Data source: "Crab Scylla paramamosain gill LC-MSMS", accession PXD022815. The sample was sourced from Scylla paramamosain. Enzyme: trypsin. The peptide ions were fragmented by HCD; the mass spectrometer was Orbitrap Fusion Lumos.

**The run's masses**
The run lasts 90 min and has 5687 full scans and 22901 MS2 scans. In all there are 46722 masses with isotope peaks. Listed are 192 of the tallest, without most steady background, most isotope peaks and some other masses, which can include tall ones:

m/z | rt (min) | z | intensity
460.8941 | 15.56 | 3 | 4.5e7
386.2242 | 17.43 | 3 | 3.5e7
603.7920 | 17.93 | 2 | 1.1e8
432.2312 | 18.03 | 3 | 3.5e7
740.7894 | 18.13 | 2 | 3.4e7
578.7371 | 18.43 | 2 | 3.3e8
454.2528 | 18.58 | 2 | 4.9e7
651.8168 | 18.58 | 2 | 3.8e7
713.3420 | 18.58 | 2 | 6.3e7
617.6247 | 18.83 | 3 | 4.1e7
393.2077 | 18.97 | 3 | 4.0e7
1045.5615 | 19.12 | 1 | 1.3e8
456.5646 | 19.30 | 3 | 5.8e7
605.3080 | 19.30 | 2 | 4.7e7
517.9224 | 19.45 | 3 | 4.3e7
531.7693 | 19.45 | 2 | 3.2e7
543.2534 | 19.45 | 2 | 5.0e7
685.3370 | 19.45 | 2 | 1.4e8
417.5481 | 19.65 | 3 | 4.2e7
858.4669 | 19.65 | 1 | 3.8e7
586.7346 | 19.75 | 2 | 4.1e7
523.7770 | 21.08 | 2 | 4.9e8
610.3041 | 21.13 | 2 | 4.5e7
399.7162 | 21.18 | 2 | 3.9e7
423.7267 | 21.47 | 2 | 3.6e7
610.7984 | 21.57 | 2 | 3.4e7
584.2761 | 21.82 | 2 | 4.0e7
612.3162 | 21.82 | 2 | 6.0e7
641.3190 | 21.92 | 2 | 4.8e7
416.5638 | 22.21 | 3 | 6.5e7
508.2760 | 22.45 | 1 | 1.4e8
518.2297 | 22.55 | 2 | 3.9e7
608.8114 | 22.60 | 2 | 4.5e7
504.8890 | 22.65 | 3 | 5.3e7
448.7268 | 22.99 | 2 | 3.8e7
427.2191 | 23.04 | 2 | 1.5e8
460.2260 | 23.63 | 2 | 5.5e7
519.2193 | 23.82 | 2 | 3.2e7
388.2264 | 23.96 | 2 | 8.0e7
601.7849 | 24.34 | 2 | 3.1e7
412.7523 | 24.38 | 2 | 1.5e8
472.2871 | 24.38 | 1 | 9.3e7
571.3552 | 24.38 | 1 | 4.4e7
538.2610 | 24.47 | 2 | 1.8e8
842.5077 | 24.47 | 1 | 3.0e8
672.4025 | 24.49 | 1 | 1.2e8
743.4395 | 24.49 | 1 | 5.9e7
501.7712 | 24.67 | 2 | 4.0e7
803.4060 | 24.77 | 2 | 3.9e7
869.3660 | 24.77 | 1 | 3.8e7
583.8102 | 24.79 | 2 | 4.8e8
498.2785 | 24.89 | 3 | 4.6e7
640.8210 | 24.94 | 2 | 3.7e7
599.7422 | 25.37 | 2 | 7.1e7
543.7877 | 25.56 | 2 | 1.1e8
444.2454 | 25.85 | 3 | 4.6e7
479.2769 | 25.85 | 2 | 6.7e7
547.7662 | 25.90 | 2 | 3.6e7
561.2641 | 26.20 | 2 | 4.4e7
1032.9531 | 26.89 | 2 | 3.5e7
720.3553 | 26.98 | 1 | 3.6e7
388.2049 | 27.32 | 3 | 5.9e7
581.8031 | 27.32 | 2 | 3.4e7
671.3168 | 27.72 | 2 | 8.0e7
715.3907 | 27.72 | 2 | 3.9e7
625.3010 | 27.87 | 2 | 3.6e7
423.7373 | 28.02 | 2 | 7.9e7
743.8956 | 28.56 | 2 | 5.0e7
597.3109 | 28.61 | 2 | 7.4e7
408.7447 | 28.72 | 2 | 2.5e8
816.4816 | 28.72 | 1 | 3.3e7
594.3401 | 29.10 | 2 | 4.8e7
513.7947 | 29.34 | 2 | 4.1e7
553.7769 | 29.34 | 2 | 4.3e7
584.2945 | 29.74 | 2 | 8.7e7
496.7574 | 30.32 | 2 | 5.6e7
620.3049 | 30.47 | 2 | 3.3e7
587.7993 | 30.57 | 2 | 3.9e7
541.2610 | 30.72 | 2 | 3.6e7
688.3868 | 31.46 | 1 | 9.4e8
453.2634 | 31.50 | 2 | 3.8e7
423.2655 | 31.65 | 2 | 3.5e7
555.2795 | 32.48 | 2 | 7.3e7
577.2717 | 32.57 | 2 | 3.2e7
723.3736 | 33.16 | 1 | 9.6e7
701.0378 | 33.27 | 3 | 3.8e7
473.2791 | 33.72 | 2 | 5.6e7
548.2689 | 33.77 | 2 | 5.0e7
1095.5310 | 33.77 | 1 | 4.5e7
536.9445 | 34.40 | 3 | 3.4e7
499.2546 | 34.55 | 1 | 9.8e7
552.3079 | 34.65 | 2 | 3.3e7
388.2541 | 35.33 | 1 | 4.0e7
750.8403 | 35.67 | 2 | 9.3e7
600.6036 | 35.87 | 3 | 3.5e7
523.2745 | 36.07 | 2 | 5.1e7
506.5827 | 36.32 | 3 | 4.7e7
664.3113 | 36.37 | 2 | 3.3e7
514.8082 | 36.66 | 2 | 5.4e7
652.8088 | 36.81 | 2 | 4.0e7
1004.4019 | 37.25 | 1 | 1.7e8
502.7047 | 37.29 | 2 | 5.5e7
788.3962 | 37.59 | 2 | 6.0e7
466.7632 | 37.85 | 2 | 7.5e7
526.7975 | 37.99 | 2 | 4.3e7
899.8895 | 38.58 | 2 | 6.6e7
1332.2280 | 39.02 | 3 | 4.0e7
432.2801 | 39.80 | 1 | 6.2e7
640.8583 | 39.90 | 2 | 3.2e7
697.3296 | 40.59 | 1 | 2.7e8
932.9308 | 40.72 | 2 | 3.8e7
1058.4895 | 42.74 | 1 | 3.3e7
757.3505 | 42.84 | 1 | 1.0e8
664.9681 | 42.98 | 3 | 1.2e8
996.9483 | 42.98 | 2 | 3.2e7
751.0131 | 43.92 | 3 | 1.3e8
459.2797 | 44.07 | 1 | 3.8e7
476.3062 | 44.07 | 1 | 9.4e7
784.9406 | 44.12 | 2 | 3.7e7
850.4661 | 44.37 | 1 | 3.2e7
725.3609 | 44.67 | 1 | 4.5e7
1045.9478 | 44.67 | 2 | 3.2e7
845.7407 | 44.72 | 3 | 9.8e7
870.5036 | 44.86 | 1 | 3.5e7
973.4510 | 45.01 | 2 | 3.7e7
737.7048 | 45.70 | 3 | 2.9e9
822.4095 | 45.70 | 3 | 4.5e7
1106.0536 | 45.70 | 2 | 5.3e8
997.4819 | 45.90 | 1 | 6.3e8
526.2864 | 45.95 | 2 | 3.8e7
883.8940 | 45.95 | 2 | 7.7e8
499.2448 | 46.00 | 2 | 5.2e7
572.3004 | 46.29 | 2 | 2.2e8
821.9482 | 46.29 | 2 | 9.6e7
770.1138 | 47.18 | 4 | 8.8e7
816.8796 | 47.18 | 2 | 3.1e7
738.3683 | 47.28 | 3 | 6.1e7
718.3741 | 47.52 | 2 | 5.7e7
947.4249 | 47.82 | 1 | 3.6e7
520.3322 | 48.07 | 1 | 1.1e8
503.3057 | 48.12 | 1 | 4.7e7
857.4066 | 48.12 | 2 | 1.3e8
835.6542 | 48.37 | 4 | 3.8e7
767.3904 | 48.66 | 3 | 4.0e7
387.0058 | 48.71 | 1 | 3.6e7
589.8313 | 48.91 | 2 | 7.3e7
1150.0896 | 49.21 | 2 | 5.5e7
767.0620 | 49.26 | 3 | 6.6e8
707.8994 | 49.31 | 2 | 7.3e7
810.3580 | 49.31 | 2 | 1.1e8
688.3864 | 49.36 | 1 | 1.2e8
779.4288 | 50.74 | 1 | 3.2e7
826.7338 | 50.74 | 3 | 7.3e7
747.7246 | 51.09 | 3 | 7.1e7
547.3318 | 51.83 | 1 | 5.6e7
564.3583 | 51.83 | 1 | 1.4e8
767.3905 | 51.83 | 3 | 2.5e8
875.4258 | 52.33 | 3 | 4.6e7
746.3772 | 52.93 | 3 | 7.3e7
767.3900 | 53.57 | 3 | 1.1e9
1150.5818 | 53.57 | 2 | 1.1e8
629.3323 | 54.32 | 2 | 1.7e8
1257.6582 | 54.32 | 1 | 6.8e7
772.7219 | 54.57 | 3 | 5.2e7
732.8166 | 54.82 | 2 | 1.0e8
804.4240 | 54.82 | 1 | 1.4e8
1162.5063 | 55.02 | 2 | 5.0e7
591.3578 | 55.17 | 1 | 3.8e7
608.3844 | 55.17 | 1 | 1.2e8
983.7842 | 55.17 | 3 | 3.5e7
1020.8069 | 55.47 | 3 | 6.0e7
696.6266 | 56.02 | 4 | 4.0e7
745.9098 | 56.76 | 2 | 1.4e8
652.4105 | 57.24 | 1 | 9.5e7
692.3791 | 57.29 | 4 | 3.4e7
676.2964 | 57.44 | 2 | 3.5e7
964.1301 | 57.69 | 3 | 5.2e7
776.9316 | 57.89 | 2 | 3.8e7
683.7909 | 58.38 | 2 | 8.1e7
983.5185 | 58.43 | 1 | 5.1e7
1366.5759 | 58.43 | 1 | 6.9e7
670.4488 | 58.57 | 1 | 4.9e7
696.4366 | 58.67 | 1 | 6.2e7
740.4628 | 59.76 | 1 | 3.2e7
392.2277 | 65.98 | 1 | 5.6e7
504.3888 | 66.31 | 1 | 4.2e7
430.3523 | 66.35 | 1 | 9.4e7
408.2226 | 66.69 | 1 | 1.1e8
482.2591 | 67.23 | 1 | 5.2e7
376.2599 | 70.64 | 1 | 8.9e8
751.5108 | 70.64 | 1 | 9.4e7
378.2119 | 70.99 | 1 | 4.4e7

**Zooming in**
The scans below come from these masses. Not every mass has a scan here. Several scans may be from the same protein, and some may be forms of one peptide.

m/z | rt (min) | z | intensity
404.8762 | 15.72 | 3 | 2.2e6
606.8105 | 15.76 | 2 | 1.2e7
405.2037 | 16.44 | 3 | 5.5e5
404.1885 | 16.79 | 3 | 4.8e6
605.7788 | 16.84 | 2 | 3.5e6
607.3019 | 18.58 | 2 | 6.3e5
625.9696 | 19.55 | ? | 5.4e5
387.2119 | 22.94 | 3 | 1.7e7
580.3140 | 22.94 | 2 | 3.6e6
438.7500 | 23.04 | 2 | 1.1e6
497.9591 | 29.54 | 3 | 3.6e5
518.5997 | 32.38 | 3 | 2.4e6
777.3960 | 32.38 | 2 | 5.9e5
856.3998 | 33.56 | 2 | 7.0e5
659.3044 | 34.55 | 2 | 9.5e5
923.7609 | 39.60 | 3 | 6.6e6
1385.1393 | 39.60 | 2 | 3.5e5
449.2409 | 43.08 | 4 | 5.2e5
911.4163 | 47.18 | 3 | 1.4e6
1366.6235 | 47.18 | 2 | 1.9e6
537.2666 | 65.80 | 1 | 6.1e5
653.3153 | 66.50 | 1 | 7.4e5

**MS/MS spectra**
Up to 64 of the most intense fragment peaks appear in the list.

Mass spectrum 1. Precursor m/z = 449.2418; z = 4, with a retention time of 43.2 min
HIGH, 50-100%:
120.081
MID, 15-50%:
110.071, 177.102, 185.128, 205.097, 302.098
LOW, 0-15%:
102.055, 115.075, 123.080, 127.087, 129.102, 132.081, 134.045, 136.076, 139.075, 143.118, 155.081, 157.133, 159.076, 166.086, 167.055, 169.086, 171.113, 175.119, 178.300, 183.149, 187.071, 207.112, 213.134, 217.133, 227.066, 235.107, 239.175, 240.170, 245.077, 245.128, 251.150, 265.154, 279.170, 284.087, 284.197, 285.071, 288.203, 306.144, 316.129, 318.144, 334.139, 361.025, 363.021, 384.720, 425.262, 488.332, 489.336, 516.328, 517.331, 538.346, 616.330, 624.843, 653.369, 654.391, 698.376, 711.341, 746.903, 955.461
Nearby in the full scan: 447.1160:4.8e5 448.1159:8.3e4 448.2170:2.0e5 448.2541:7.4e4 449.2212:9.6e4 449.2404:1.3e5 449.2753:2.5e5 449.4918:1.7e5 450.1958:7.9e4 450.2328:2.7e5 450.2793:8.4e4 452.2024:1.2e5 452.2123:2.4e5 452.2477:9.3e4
Marked peaks:
- imm H, 110.071
- imm F, 120.081
- int. GP-CO, 127.087
- int. GP, 155.081
- y1, 175.119
- a2, 177.102
- b2, 205.097
- y3++, 213.134
- int. PF-CO, 217.133
- int. PF, 245.128
- int. IH, 251.150
- y2, 288.203
- y3, 425.262
- y4, 538.346
- y10-NH3++, 616.330
- y10++, 624.843
- y5, 653.369
- y11++, 698.376
- int. PIRNDD, 711.341
- y12++, 746.903
Putative IDs:
  FGPPFPIRNDDIHLR 0.99
Protein: a variant or close relative of Cryptocyanin (O3P69_003805, A0AAW0UDB6)

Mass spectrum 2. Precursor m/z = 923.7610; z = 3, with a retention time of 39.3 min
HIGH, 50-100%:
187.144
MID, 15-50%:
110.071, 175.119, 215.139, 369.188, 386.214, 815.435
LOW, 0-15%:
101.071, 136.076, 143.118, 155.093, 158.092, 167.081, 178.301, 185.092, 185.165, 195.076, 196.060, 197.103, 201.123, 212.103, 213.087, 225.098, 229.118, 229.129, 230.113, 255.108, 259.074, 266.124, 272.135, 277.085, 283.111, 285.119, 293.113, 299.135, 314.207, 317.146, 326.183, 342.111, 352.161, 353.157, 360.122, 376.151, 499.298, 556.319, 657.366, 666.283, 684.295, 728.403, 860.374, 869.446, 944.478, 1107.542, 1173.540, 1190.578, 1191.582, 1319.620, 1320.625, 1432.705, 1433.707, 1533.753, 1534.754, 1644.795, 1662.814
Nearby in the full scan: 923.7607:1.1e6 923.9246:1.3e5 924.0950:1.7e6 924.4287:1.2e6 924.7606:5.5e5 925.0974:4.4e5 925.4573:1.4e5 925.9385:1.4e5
Marked peaks:
- imm Q, 101.071
- imm H, 110.071
- imm Y, 136.076
- y1-NH3, 158.092
- y1, 175.119
- a2, 187.144
- int. SH-CO, 197.103
- int. VE-CO, 201.123
- int. PN, 212.103
- b2, 215.139
- int. SH, 225.098
- int. VE, 229.118
- int. QT, 230.113
- int. EM[Oxidation]-H2O, 259.074
- int. HQ, 266.124
- y2-NH3, 272.135
- int. EM[Oxidation], 277.085
- int. YE, 293.113
- b3, 314.207
- int. SATG, 317.146
- int. SHQ, 353.157
- y3-NH3, 369.188
- int. VEM[Oxidation], 376.151
- y3, 386.214
- y4, 499.298
- y5, 556.319
- y6, 657.366
- y7, 728.403
- y8, 815.435
- y9, 944.478
- y10, 1107.542
- y11-CH4SO, 1190.578
- y11-CH4SO 13C, 1191.582
- y12-CH4SO, 1319.620
- y12-CH4SO 13C, 1320.625
- y13-CH4SO, 1432.705
- y13-CH4SO 13C, 1433.707
- y14-CH4SO, 1533.753
- y14-CH4SO 13C, 1534.754
Putative IDs:
  TLVEM[Oxidation]TESHQTLEM[Oxidation]YESATGIPNR 0.90
Protein: a variant or close relative of Cryptocyanin (O3P69_003805, A0AAW0UDB6)

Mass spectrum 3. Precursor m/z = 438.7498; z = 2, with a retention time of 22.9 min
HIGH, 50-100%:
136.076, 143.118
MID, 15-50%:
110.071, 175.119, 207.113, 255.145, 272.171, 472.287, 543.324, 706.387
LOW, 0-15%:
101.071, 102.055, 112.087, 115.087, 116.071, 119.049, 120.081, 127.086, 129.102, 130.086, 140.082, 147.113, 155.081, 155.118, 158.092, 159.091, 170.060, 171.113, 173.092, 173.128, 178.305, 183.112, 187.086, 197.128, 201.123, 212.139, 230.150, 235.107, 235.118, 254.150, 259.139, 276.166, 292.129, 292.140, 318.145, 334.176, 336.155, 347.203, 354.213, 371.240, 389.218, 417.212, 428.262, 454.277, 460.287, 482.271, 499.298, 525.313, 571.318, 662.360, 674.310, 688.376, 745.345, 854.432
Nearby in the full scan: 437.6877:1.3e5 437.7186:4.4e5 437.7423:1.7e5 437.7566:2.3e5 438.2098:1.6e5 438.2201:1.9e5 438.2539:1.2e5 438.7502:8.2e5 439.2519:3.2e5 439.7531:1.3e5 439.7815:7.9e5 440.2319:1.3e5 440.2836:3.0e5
Marked peaks:
- imm R-NH3, 112.087
- imm Y, 136.076
- a2, 143.118
- int. AT-H2O, 155.081
- y1-NH3, 158.092
- b2, 171.113
- int. AT, 173.092
- int. TV-CO, 173.128
- y1, 175.119
- int. TV-H2O, 183.112
- int. VP, 197.128
- int. TV, 201.123
- int. YA-CO, 207.113
- int. YA, 235.107
- y2-NH3, 255.145
- y2, 272.171
- int. YAT-H2O, 318.145
- b3, 334.176
- int. YAT, 336.155
- y3-NH3, 354.213
- y3, 371.240
- y4-H2O, 454.277
- y4, 472.287
- y5-H2O, 525.313
- y5, 543.324
- y6-H2O, 688.376
- y6, 706.387
Putative IDs:
  GIYATVPR 0.99
Protein: a variant or close relative of Cryptocyanin (O3P69_003805, A0AAW0UDB6)

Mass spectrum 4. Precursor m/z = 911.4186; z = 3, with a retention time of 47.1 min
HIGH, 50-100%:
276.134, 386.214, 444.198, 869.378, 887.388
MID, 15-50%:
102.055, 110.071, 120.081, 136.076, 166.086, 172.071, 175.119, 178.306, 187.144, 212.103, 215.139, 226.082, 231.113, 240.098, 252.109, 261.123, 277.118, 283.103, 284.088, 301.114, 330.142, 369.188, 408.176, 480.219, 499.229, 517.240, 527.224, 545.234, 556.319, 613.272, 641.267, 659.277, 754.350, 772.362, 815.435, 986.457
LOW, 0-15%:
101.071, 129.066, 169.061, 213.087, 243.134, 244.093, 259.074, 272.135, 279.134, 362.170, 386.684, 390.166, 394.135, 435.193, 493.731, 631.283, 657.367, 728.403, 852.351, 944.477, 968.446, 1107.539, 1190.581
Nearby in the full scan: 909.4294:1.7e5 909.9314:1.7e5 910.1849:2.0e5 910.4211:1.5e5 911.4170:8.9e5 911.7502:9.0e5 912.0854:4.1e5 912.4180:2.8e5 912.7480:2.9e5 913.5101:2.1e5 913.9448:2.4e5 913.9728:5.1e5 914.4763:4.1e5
Marked peaks:
- imm Q, 101.071
- imm E, 102.055
- imm Y, 136.076
- y1, 175.119
- a2, 187.144
- b2, 215.139
- y2-NH3, 272.135
- y3-NH3, 369.188
- y3, 386.214
- y5, 556.319
- y6, 657.367
- y7, 728.403
- y8, 815.435
- y9, 944.477
- y10, 1107.539
- y11-CH4SO, 1190.581
Putative IDs:
  TLTEM[Oxidation]TEATQNLEM[Oxidation]YESATGIPNR 0.90
Protein: a variant or close relative of Cryptocyanin (O3P69_003805, A0AAW0UDB6)

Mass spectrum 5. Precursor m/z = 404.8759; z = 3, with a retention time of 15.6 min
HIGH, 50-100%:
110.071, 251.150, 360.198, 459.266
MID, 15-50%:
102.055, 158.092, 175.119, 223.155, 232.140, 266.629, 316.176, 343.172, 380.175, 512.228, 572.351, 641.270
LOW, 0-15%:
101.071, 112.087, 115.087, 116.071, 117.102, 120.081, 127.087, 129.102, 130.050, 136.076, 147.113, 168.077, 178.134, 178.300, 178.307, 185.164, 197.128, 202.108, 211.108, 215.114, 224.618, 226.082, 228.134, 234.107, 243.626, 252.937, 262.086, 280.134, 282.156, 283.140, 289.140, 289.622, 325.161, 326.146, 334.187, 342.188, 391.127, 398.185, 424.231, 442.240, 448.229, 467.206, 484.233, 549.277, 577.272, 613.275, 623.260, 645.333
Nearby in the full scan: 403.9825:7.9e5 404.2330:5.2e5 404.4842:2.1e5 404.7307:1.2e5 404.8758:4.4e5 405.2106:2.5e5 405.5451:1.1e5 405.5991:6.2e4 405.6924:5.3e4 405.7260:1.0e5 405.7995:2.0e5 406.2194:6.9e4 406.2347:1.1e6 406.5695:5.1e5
Marked peaks:
- imm Q, 101.071
- imm E, 102.055
- imm H, 110.071
- imm R-NH3, 112.087
- y1-NH3, 158.092
- y1, 175.119
- y2-NH3, 215.114
- a2, 223.155
- int. VQ, 228.134
- y2, 232.140
- b2, 251.150
- int. M[Oxidation]N, 262.086
- b3-CH4SO, 334.187
- y3-H2O, 342.188
- y3-NH3, 343.172
- y3, 360.198
- b3-H2O, 380.175
- int. M[Oxidation]NE, 391.127
- b3, 398.185
- y4-NH3, 442.240
- b4-CH4SO, 448.229
- y4, 459.266
- a4, 484.233
- b4, 512.228
- y5, 572.351
- b5-CH4SO, 577.272
- a5, 613.275
- b5-H2O, 623.260
- b5, 641.270
Putative IDs:
  HLM[Oxidation]NELVQGR 0.99
Protein: a variant or close relative of Cryptocyanin (O3P69_003805, A0AAW0UDB6)

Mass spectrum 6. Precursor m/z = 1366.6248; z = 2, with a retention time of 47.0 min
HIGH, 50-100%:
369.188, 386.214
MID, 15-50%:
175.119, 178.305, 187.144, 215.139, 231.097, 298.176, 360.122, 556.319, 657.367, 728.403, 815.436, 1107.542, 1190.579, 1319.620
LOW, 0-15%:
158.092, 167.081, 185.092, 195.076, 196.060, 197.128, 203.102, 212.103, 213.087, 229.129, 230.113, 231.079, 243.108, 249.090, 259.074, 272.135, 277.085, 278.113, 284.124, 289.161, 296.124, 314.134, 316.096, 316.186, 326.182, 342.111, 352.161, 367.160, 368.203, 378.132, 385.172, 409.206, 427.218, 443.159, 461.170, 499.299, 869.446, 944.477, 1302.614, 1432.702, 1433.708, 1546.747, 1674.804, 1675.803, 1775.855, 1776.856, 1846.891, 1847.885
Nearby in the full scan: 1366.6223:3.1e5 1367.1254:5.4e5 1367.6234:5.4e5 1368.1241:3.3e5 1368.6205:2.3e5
The same neutral mass as scan 4, at another charge and at about the same time. Shared peaks include that scan's y1, y3, y5, y6, y7, y8, y9 and y10.
Marked peaks:
- y1-NH3, 158.092
- y1, 175.119
- a2, 187.144
- b2-H2O, 197.128
- int. TE-CO, 203.102
- int. PN, 212.103
- int. TE-H2O, 213.087
- b2, 215.139
- int. TQ, 230.113
- int. M[Oxidation]T-H2O, 231.079
- int. TE, 231.097
- int. QN, 243.108
- int. M[Oxidation]T, 249.090
- int. EM[Oxidation]-H2O, 259.074
- y2-NH3, 272.135
- int. EM[Oxidation], 277.085
- y2, 289.161
- b3-H2O, 298.176
- b3, 316.186
- int. TEM[Oxidation]-H2O, 360.122
- y3-H2O, 368.203
- y3-NH3, 369.188
- int. TEM[Oxidation], 378.132
- y3, 386.214
- b4-H2O, 427.218
- y4, 499.299
- y5, 556.319
- y6, 657.367
- y7, 728.403
- y8, 815.436
- y9, 944.477
- y10, 1107.542
- y11-CH4SO, 1190.579
- y12-CH4SO, 1319.620
- y13-CH4SO, 1432.702
- y13-CH4SO 13C, 1433.708
- y14-CH4SO, 1546.747
- y15-CH4SO, 1674.804
- y15-CH4SO 13C, 1675.803
- y16-CH4SO, 1775.855
- y16-CH4SO 13C, 1776.856
- y17-CH4SO, 1846.891
Putative IDs:
  TLTEM[Oxidation]TEATQNLEM[Oxidation]YESATGIPNR 0.99
Protein: a variant or close relative of Cryptocyanin (O3P69_003805, A0AAW0UDB6)

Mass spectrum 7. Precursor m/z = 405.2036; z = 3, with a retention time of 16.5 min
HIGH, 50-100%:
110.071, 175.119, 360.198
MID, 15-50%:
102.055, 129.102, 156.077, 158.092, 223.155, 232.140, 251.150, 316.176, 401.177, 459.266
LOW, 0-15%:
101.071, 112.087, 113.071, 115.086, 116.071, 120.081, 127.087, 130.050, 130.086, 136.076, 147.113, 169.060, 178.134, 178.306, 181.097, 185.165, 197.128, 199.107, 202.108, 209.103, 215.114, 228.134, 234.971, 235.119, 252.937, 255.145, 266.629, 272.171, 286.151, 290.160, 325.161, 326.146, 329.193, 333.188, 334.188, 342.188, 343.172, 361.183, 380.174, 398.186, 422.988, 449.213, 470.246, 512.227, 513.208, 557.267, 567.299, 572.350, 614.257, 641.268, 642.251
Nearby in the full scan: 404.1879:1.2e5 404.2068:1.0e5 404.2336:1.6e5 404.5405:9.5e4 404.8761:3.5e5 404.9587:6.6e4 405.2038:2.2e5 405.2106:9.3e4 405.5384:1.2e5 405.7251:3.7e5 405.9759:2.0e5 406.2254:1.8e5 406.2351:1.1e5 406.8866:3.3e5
Compared with scan 5, this peptide measures about 0.98 Da heavier. The peaks in common include that scan's b2, b3, y1, y2, y3, y4 and y5. Shifted by that mass: that scan's b4 to 513.208, b5 to 642.251.
Marked peaks:
- imm Q, 101.071
- imm E, 102.055
- imm H, 110.071
- imm R-NH3, 112.087
- y1-NH3, 158.092
- y1, 175.119
- y2-NH3, 215.114
- a2, 223.155
- int. VQ, 228.134
- y2, 232.140
- b2, 251.150
- b3-CH4SO, 334.188
- y3-H2O, 342.188
- y3-NH3, 343.172
- y3, 360.198
- b3-H2O, 380.174
- b3, 398.186
- b4-CH4SO, 449.213
- y4, 459.266
- b4, 513.208
- y5, 572.350
- a5, 614.257
- b5, 642.251
Putative IDs:
  HLM[Oxidation]N[Deamidated]ELVQGR 0.90
Protein: a variant or close relative of Cryptocyanin (O3P69_003805, A0AAW0UDB6)

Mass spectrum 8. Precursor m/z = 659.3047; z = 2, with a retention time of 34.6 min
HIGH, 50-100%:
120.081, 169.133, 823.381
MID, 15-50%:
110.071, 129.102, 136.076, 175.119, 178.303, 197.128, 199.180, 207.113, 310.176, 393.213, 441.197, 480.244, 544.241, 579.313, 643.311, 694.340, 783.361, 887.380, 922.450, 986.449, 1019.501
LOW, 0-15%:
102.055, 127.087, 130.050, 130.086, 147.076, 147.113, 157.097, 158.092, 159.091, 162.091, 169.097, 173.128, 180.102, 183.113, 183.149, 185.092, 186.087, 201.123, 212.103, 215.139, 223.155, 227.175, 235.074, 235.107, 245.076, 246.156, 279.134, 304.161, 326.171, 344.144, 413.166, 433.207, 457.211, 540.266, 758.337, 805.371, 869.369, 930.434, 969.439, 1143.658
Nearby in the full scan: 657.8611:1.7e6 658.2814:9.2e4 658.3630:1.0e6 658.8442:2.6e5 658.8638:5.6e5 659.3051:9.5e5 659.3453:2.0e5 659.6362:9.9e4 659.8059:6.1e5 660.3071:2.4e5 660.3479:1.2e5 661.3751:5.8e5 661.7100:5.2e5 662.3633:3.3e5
Marked peaks:
- imm E, 102.055
- imm F, 120.081
- y1-H2O, 129.102
- y1-NH3, 130.086
- imm Y, 136.076
- y1, 147.113
- a2, 207.113
- b2, 235.107
- y2, 310.176
- int. PVE, 326.171
- int. VED, 344.144
- y3-CH4SO, 393.213
- int. PVED, 441.197
- y3, 457.211
- y4-CH4SO, 480.244
- int. PVEDV, 540.266
- y4, 544.241
- y5-CH4SO, 579.313
- y5, 643.311
- y6-CH4SO, 694.340
- y6, 758.337
- y7-CH4SO, 823.381
- y7-H2O, 869.369
- y7, 887.380
- y8-CH4SO, 922.450
- y8, 986.449
- y9-CH4SO, 1019.501
Putative IDs:
  FSPVEDVSM[Oxidation]YK 0.99
Protein: a variant or close relative of Cryptocyanin (O3P69_003805, A0AAW0UDB6)

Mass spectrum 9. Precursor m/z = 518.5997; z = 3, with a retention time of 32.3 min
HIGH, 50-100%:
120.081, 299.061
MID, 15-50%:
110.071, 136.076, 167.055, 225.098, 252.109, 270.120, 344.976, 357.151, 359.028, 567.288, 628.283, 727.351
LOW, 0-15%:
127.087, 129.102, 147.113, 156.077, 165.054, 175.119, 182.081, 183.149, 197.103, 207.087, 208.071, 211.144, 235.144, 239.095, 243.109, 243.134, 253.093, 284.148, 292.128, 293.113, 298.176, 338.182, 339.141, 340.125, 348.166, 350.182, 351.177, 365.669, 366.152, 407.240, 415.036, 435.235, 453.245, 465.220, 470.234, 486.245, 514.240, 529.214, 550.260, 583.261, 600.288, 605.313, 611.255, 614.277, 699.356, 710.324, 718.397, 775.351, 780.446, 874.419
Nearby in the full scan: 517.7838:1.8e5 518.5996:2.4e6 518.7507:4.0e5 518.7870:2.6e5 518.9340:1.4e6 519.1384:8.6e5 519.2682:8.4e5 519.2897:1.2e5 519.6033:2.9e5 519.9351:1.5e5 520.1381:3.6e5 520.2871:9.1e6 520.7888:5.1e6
Marked peaks:
- imm H, 110.071
- imm F, 120.081
- imm Y, 136.076
- int. IP-CO, 183.149
- int. SH-CO, 197.103
- int. SH-H2O, 207.087
- int. IP, 211.144
- int. SH, 225.098
- a2, 235.144
- y2-H2O, 252.109
- y2-NH3, 253.093
- y2, 270.120
- y5++, 284.148
- int. PIS, 298.176
- int. ISH, 338.182
- y3-H2O, 339.141
- y3-NH3, 340.125
- int. HNV, 351.177
- y3, 357.151
- int. NHN, 366.152
- int. PISH, 435.235
- int. NHNV, 465.220
- y4, 470.234
- a4, 486.245
- b4, 514.240
- int. YNHN, 529.214
- y5-NH3, 550.260
- y5, 567.288
- a5, 600.288
- b5-NH3, 611.255
- b5, 628.283
- a6, 699.356
- b6-NH3, 710.324
- b6, 727.351
- b7, 874.419
Putative IDs:
  VYNHNVFIPISHN 0.99
Protein: a variant or close relative of Cryptocyanin (O3P69_003805, A0AAW0UDB6)

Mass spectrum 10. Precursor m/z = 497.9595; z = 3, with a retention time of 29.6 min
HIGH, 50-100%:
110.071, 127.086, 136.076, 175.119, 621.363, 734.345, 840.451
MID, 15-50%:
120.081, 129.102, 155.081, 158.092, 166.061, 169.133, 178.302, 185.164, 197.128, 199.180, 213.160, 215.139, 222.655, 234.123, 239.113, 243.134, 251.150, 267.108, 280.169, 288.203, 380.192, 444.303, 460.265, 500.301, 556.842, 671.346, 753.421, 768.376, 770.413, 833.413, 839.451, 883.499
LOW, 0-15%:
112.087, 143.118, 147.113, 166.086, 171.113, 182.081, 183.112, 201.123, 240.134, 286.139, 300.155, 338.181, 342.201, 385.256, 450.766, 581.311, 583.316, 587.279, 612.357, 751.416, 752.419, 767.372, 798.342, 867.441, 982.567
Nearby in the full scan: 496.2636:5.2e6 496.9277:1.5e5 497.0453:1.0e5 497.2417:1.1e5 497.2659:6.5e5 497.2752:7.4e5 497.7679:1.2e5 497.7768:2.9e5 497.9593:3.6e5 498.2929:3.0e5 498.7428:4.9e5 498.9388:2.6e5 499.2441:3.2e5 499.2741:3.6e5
Marked peaks:
- imm H, 110.071
- imm R-NH3, 112.087
- y1-NH3, 158.092
- y1, 175.119
- y3++, 222.655
- b2, 251.150
- y4++, 280.169
- y2, 288.203
- int. EIV, 342.201
- b3, 380.192
- y3, 444.303
- y7++, 450.766
- y11+++, 460.265
- y8++, 500.301
- y9++, 556.842
- y10-H2O++, 612.357
- y10++, 621.363
- y5-NH3, 671.346
- y6-NH3, 770.413
- y7-NH3, 883.499
- y8-NH3, 982.567
Putative IDs:
  IHEIVLVEDRIR 0.99
Protein: a variant or close relative of Cryptocyanin (O3P69_003805, A0AAW0UDB6)

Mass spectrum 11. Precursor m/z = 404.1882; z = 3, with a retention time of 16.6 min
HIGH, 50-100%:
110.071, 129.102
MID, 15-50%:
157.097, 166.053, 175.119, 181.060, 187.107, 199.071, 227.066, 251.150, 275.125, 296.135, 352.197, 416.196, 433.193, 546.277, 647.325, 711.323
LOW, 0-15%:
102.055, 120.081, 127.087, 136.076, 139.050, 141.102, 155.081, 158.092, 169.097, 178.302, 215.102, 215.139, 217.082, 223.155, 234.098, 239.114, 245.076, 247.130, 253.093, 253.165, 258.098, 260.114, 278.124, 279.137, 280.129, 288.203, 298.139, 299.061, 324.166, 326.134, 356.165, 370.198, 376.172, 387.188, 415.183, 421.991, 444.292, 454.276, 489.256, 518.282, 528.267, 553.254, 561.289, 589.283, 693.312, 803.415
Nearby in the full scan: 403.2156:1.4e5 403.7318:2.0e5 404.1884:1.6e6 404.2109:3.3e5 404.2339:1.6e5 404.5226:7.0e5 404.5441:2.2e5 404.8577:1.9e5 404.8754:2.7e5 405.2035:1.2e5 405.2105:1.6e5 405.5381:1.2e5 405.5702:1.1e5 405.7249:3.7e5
Marked peaks:
- a1, 102.055
- imm H, 110.071
- y1, 166.053
- y2-CH4SO, 215.139
- a2, 217.082
- b2-H2O, 227.066
- b2, 245.076
- int. GTH-H2O, 278.124
- y2, 279.137
- int. GTH, 296.135
- y6-CH4SO++, 324.166
- b3-H2O, 326.134
- y3-CH4SO, 352.197
- y6++, 356.165
- int. THH, 376.172
- y3, 416.196
- int. GTHH, 433.193
- y4-CH4SO, 489.256
- y4, 553.254
- y6-CH4SO, 647.325
- y6-H2O, 693.312
- y6, 711.323
- y8-CH4SO, 803.415
Putative IDs:
  EDVGVGTHHLM[Oxidation] 0.99
Protein: a variant or close relative of Cryptocyanin (O3P69_003805, A0AAW0UDB6)

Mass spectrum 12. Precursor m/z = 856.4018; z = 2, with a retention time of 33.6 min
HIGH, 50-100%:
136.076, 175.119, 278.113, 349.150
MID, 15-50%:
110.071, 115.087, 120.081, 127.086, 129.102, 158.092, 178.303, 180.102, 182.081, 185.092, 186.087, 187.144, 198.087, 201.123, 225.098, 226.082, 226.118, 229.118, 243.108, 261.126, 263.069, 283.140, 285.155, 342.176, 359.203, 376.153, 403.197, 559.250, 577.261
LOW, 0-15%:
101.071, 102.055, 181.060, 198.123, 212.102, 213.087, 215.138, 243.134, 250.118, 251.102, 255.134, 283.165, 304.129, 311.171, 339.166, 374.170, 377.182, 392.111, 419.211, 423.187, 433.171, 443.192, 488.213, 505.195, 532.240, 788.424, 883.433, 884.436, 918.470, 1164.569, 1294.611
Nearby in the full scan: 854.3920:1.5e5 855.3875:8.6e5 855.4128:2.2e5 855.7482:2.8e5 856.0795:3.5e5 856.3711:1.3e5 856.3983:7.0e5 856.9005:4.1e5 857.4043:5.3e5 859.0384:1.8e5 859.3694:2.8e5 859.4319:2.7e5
Marked peaks:
- a1, 101.071
- imm E, 102.055
- imm Y, 136.076
- y1-NH3, 158.092
- y1, 175.119
- b2-H2O, 225.098
- b2-NH3, 226.082
- b2, 243.108
- b3-NH3, 339.166
- y3-NH3, 342.176
- y3, 359.203
- y8, 788.424
Putative IDs:
  QNLEM[Oxidation]YESATGIPSR 0.90
Protein: a variant or close relative of Cryptocyanin (O3P69_003805, A0AAW0UDB6)

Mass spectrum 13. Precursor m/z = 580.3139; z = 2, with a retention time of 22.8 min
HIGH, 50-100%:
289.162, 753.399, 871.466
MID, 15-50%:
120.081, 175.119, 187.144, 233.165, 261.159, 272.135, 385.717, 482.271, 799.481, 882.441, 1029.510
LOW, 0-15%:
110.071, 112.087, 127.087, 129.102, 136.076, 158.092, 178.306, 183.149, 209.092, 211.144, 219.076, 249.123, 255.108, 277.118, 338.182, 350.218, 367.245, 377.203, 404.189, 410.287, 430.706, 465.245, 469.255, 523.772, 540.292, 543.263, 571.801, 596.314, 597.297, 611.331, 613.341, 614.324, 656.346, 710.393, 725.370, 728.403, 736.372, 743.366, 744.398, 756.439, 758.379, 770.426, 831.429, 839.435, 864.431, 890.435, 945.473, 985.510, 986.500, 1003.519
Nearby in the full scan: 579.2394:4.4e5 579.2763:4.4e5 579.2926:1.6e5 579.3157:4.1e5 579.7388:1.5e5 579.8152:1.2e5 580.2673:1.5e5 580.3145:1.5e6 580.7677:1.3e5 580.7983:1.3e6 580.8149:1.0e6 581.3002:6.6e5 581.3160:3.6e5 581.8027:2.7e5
Marked peaks:
- imm R-NH3, 112.087
- imm F, 120.081
- y1-NH3, 158.092
- y1, 175.119
- int. PL-CO, 183.149
- int. PL, 211.144
- a2, 233.165
- int. FE-CO, 249.123
- b2, 261.159
- y2-NH3, 272.135
- int. FE, 277.118
- y2, 289.162
- int. PLR, 367.245
- y6-NH3++, 377.203
- y6++, 385.717
- y3, 404.189
- int. PLRD, 482.271
- y8++, 523.772
- y4-NH3, 543.263
- parent-NH3++, 571.801
- int. PLRDN, 596.314
- y5-NH3, 656.346
- y6-NH3, 753.399
- b6, 756.439
- y6, 770.426
- b7, 871.466
- y7-NH3, 882.441
- b8, 985.510
- y8-NH3, 1029.510
Putative IDs:
  IFEPLRDNR 0.99
Protein: a variant or close relative of Cryptocyanin (O3P69_003805, A0AAW0UDB6)

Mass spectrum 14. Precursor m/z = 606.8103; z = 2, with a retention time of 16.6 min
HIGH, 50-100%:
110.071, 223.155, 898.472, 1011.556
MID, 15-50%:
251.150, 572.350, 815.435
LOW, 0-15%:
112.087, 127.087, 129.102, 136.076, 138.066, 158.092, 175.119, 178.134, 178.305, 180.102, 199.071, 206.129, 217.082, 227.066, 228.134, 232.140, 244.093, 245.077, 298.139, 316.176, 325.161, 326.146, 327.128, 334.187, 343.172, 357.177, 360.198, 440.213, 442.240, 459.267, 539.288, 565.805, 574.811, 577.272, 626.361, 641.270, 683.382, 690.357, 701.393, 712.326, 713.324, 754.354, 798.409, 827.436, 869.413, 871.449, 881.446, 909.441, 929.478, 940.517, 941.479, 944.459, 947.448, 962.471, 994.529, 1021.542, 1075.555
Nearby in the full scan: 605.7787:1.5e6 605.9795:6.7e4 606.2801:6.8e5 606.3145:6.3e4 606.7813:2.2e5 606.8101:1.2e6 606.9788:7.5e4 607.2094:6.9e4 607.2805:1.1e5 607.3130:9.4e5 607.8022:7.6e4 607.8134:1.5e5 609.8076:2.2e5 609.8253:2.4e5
The same neutral mass as scan 5, in a different charge state. Recurring here: scan 5's b2, b5, y1, y2, y3, y4 and y5.
Marked peaks:
- imm H, 110.071
- imm R-NH3, 112.087
- y1-NH3, 158.092
- y1, 175.119
- a2, 223.155
- int. VQ, 228.134
- y2, 232.140
- int. NE, 244.093
- b2, 251.150
- b3-CH4SO, 334.187
- y3-NH3, 343.172
- int. NEL, 357.177
- y3, 360.198
- y4-NH3, 442.240
- y4, 459.267
- y5, 572.350
- parent-CH4SO++, 574.811
- b5-CH4SO, 577.272
- b5, 641.270
- y6-H2O, 683.382
- b6-CH4SO, 690.357
- y6, 701.393
- b6, 754.354
- y7-NH3, 798.409
- y7, 815.435
- y8-CH4SO, 898.472
- y8-H2O, 944.459
- y8, 962.471
- y9-CH4SO, 1011.556
- y9, 1075.555
Putative IDs:
  HLM[Oxidation]NELVQGR 0.99
Protein: a variant or close relative of Cryptocyanin (O3P69_003805, A0AAW0UDB6)

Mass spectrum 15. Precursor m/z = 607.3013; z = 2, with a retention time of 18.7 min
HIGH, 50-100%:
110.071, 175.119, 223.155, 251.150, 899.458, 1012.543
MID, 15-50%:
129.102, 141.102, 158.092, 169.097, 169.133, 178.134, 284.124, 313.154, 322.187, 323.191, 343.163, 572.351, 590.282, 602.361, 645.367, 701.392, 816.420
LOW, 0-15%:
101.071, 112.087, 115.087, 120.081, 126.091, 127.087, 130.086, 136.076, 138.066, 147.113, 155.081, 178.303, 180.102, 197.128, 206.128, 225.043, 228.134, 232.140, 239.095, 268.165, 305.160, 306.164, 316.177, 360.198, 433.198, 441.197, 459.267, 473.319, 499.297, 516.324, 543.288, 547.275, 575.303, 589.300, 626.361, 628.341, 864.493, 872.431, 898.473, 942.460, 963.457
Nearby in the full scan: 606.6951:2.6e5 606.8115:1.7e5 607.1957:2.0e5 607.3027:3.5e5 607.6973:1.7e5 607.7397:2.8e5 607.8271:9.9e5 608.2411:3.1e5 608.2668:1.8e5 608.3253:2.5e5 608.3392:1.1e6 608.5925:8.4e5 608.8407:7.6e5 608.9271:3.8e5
Same neutral mass as scan 7, in a different charge state, but 2 min later. Shared peaks include scan 7's b2, y1, y2, y3, y4 and y5.
Marked peaks:
- imm Q, 101.071
- imm H, 110.071
- imm R-NH3, 112.087
- y1-NH3, 158.092
- y1, 175.119
- a2, 223.155
- y2, 232.140
- b2, 251.150
- y3, 360.198
- y4, 459.267
- y5, 572.351
- parent-CH4SO++, 575.303
- y6, 701.392
- y7, 816.420
- y8-CH4SO, 899.458
- y8, 963.457
- y9-CH4SO, 1012.543
Putative IDs:
  HLM[Oxidation]N[Deamidated]ELVQGR 0.99
Protein: a variant or close relative of Cryptocyanin (O3P69_003805, A0AAW0UDB6)

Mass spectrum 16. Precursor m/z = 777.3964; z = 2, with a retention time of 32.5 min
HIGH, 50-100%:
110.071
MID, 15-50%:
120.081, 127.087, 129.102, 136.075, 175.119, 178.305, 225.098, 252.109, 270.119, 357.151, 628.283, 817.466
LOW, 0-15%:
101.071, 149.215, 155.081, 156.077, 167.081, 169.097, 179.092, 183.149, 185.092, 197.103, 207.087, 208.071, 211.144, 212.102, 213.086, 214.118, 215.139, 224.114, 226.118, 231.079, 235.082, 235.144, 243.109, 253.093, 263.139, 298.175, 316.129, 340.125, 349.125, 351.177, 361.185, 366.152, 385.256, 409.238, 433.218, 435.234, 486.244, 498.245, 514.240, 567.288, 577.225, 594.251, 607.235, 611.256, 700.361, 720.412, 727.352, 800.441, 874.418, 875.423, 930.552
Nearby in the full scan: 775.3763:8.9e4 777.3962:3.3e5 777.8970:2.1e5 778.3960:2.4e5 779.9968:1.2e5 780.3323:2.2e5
Same neutral mass as scan 9, at another charge and at about the same time. Shared peaks include scan 9's b4, b5, b6, b7, y2, y3 and y5.
Marked peaks:
- imm H, 110.071
- imm F, 120.081
- imm Y, 136.075
- a2, 235.144
- y2-H2O, 252.109
- y2-NH3, 253.093
- b2, 263.139
- y2, 270.119
- int. PIS, 298.175
- y3-NH3, 340.125
- int. HNV, 351.177
- y3, 357.151
- int. NVF, 361.185
- int. NHN, 366.152
- int. PISH, 435.234
- a4, 486.244
- int. HNVF, 498.245
- b4, 514.240
- y5, 567.288
- b5-NH3, 611.256
- b5, 628.283
- b6, 727.352
- b7, 874.418
Putative IDs:
  VYNHNVFIPISHN 0.99
Protein: a variant or close relative of Cryptocyanin (O3P69_003805, A0AAW0UDB6)

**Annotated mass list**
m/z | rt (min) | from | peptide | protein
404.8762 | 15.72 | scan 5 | HLM[Oxidation]NELVQGR | a variant or close relative of Cryptocyanin (A0AAW0UDB6)
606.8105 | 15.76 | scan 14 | HLM[Oxidation]NELVQGR | a variant or close relative of Cryptocyanin (A0AAW0UDB6)
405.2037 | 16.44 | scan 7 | HLM[Oxidation]N[Deamidated]ELVQGR | a variant or close relative of Cryptocyanin (A0AAW0UDB6)
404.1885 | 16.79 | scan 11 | EDVGVGTHHLM[Oxidation] | a variant or close relative of Cryptocyanin (A0AAW0UDB6)
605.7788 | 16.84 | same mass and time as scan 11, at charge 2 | EDVGVGTHHLM[Oxidation] | a variant or close relative of Cryptocyanin (A0AAW0UDB6)
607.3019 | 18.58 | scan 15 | HLM[Oxidation]N[Deamidated]ELVQGR | a variant or close relative of Cryptocyanin (A0AAW0UDB6)
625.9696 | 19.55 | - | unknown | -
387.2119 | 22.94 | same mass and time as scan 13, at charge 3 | IFEPLRDNR | a variant or close relative of Cryptocyanin (A0AAW0UDB6)
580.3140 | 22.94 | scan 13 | IFEPLRDNR | a variant or close relative of Cryptocyanin (A0AAW0UDB6)
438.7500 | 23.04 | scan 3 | GIYATVPR | a variant or close relative of Cryptocyanin (A0AAW0UDB6)
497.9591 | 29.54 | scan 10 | IHEIVLVEDRIR | a variant or close relative of Cryptocyanin (A0AAW0UDB6)
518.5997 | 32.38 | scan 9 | VYNHNVFIPISHN | a variant or close relative of Cryptocyanin (A0AAW0UDB6)
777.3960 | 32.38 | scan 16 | VYNHNVFIPISHN | a variant or close relative of Cryptocyanin (A0AAW0UDB6)
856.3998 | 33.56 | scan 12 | QNLEM[Oxidation]YESATGIPSR | a variant or close relative of Cryptocyanin (A0AAW0UDB6)
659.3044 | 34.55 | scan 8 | FSPVEDVSM[Oxidation]YK | a variant or close relative of Cryptocyanin (A0AAW0UDB6)
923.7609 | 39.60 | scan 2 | TLVEM[Oxidation]TESHQTLEM[Oxidation]YESATGIPNR | a variant or close relative of Cryptocyanin (A0AAW0UDB6)
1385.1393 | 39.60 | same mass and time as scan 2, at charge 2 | TLVEM[Oxidation]TESHQTLEM[Oxidation]YESATGIPNR | a variant or close relative of Cryptocyanin (A0AAW0UDB6)
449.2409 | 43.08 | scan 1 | FGPPFPIRNDDIHLR | a variant or close relative of Cryptocyanin (A0AAW0UDB6)
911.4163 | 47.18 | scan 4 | TLTEM[Oxidation]TEATQNLEM[Oxidation]YESATGIPNR | a variant or close relative of Cryptocyanin (A0AAW0UDB6)
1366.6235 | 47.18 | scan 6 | TLTEM[Oxidation]TEATQNLEM[Oxidation]YESATGIPNR | a variant or close relative of Cryptocyanin (A0AAW0UDB6)
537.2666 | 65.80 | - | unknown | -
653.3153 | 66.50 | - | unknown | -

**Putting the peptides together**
- Scans 1, 2, 3, 4, 5, 6, 7, 8, 9, 10, 11, 12, 13, 14, 15 and 16: 11 peptides of Cryptocyanin (O3P69_003805, A0AAW0UDB6) or of its close relatives.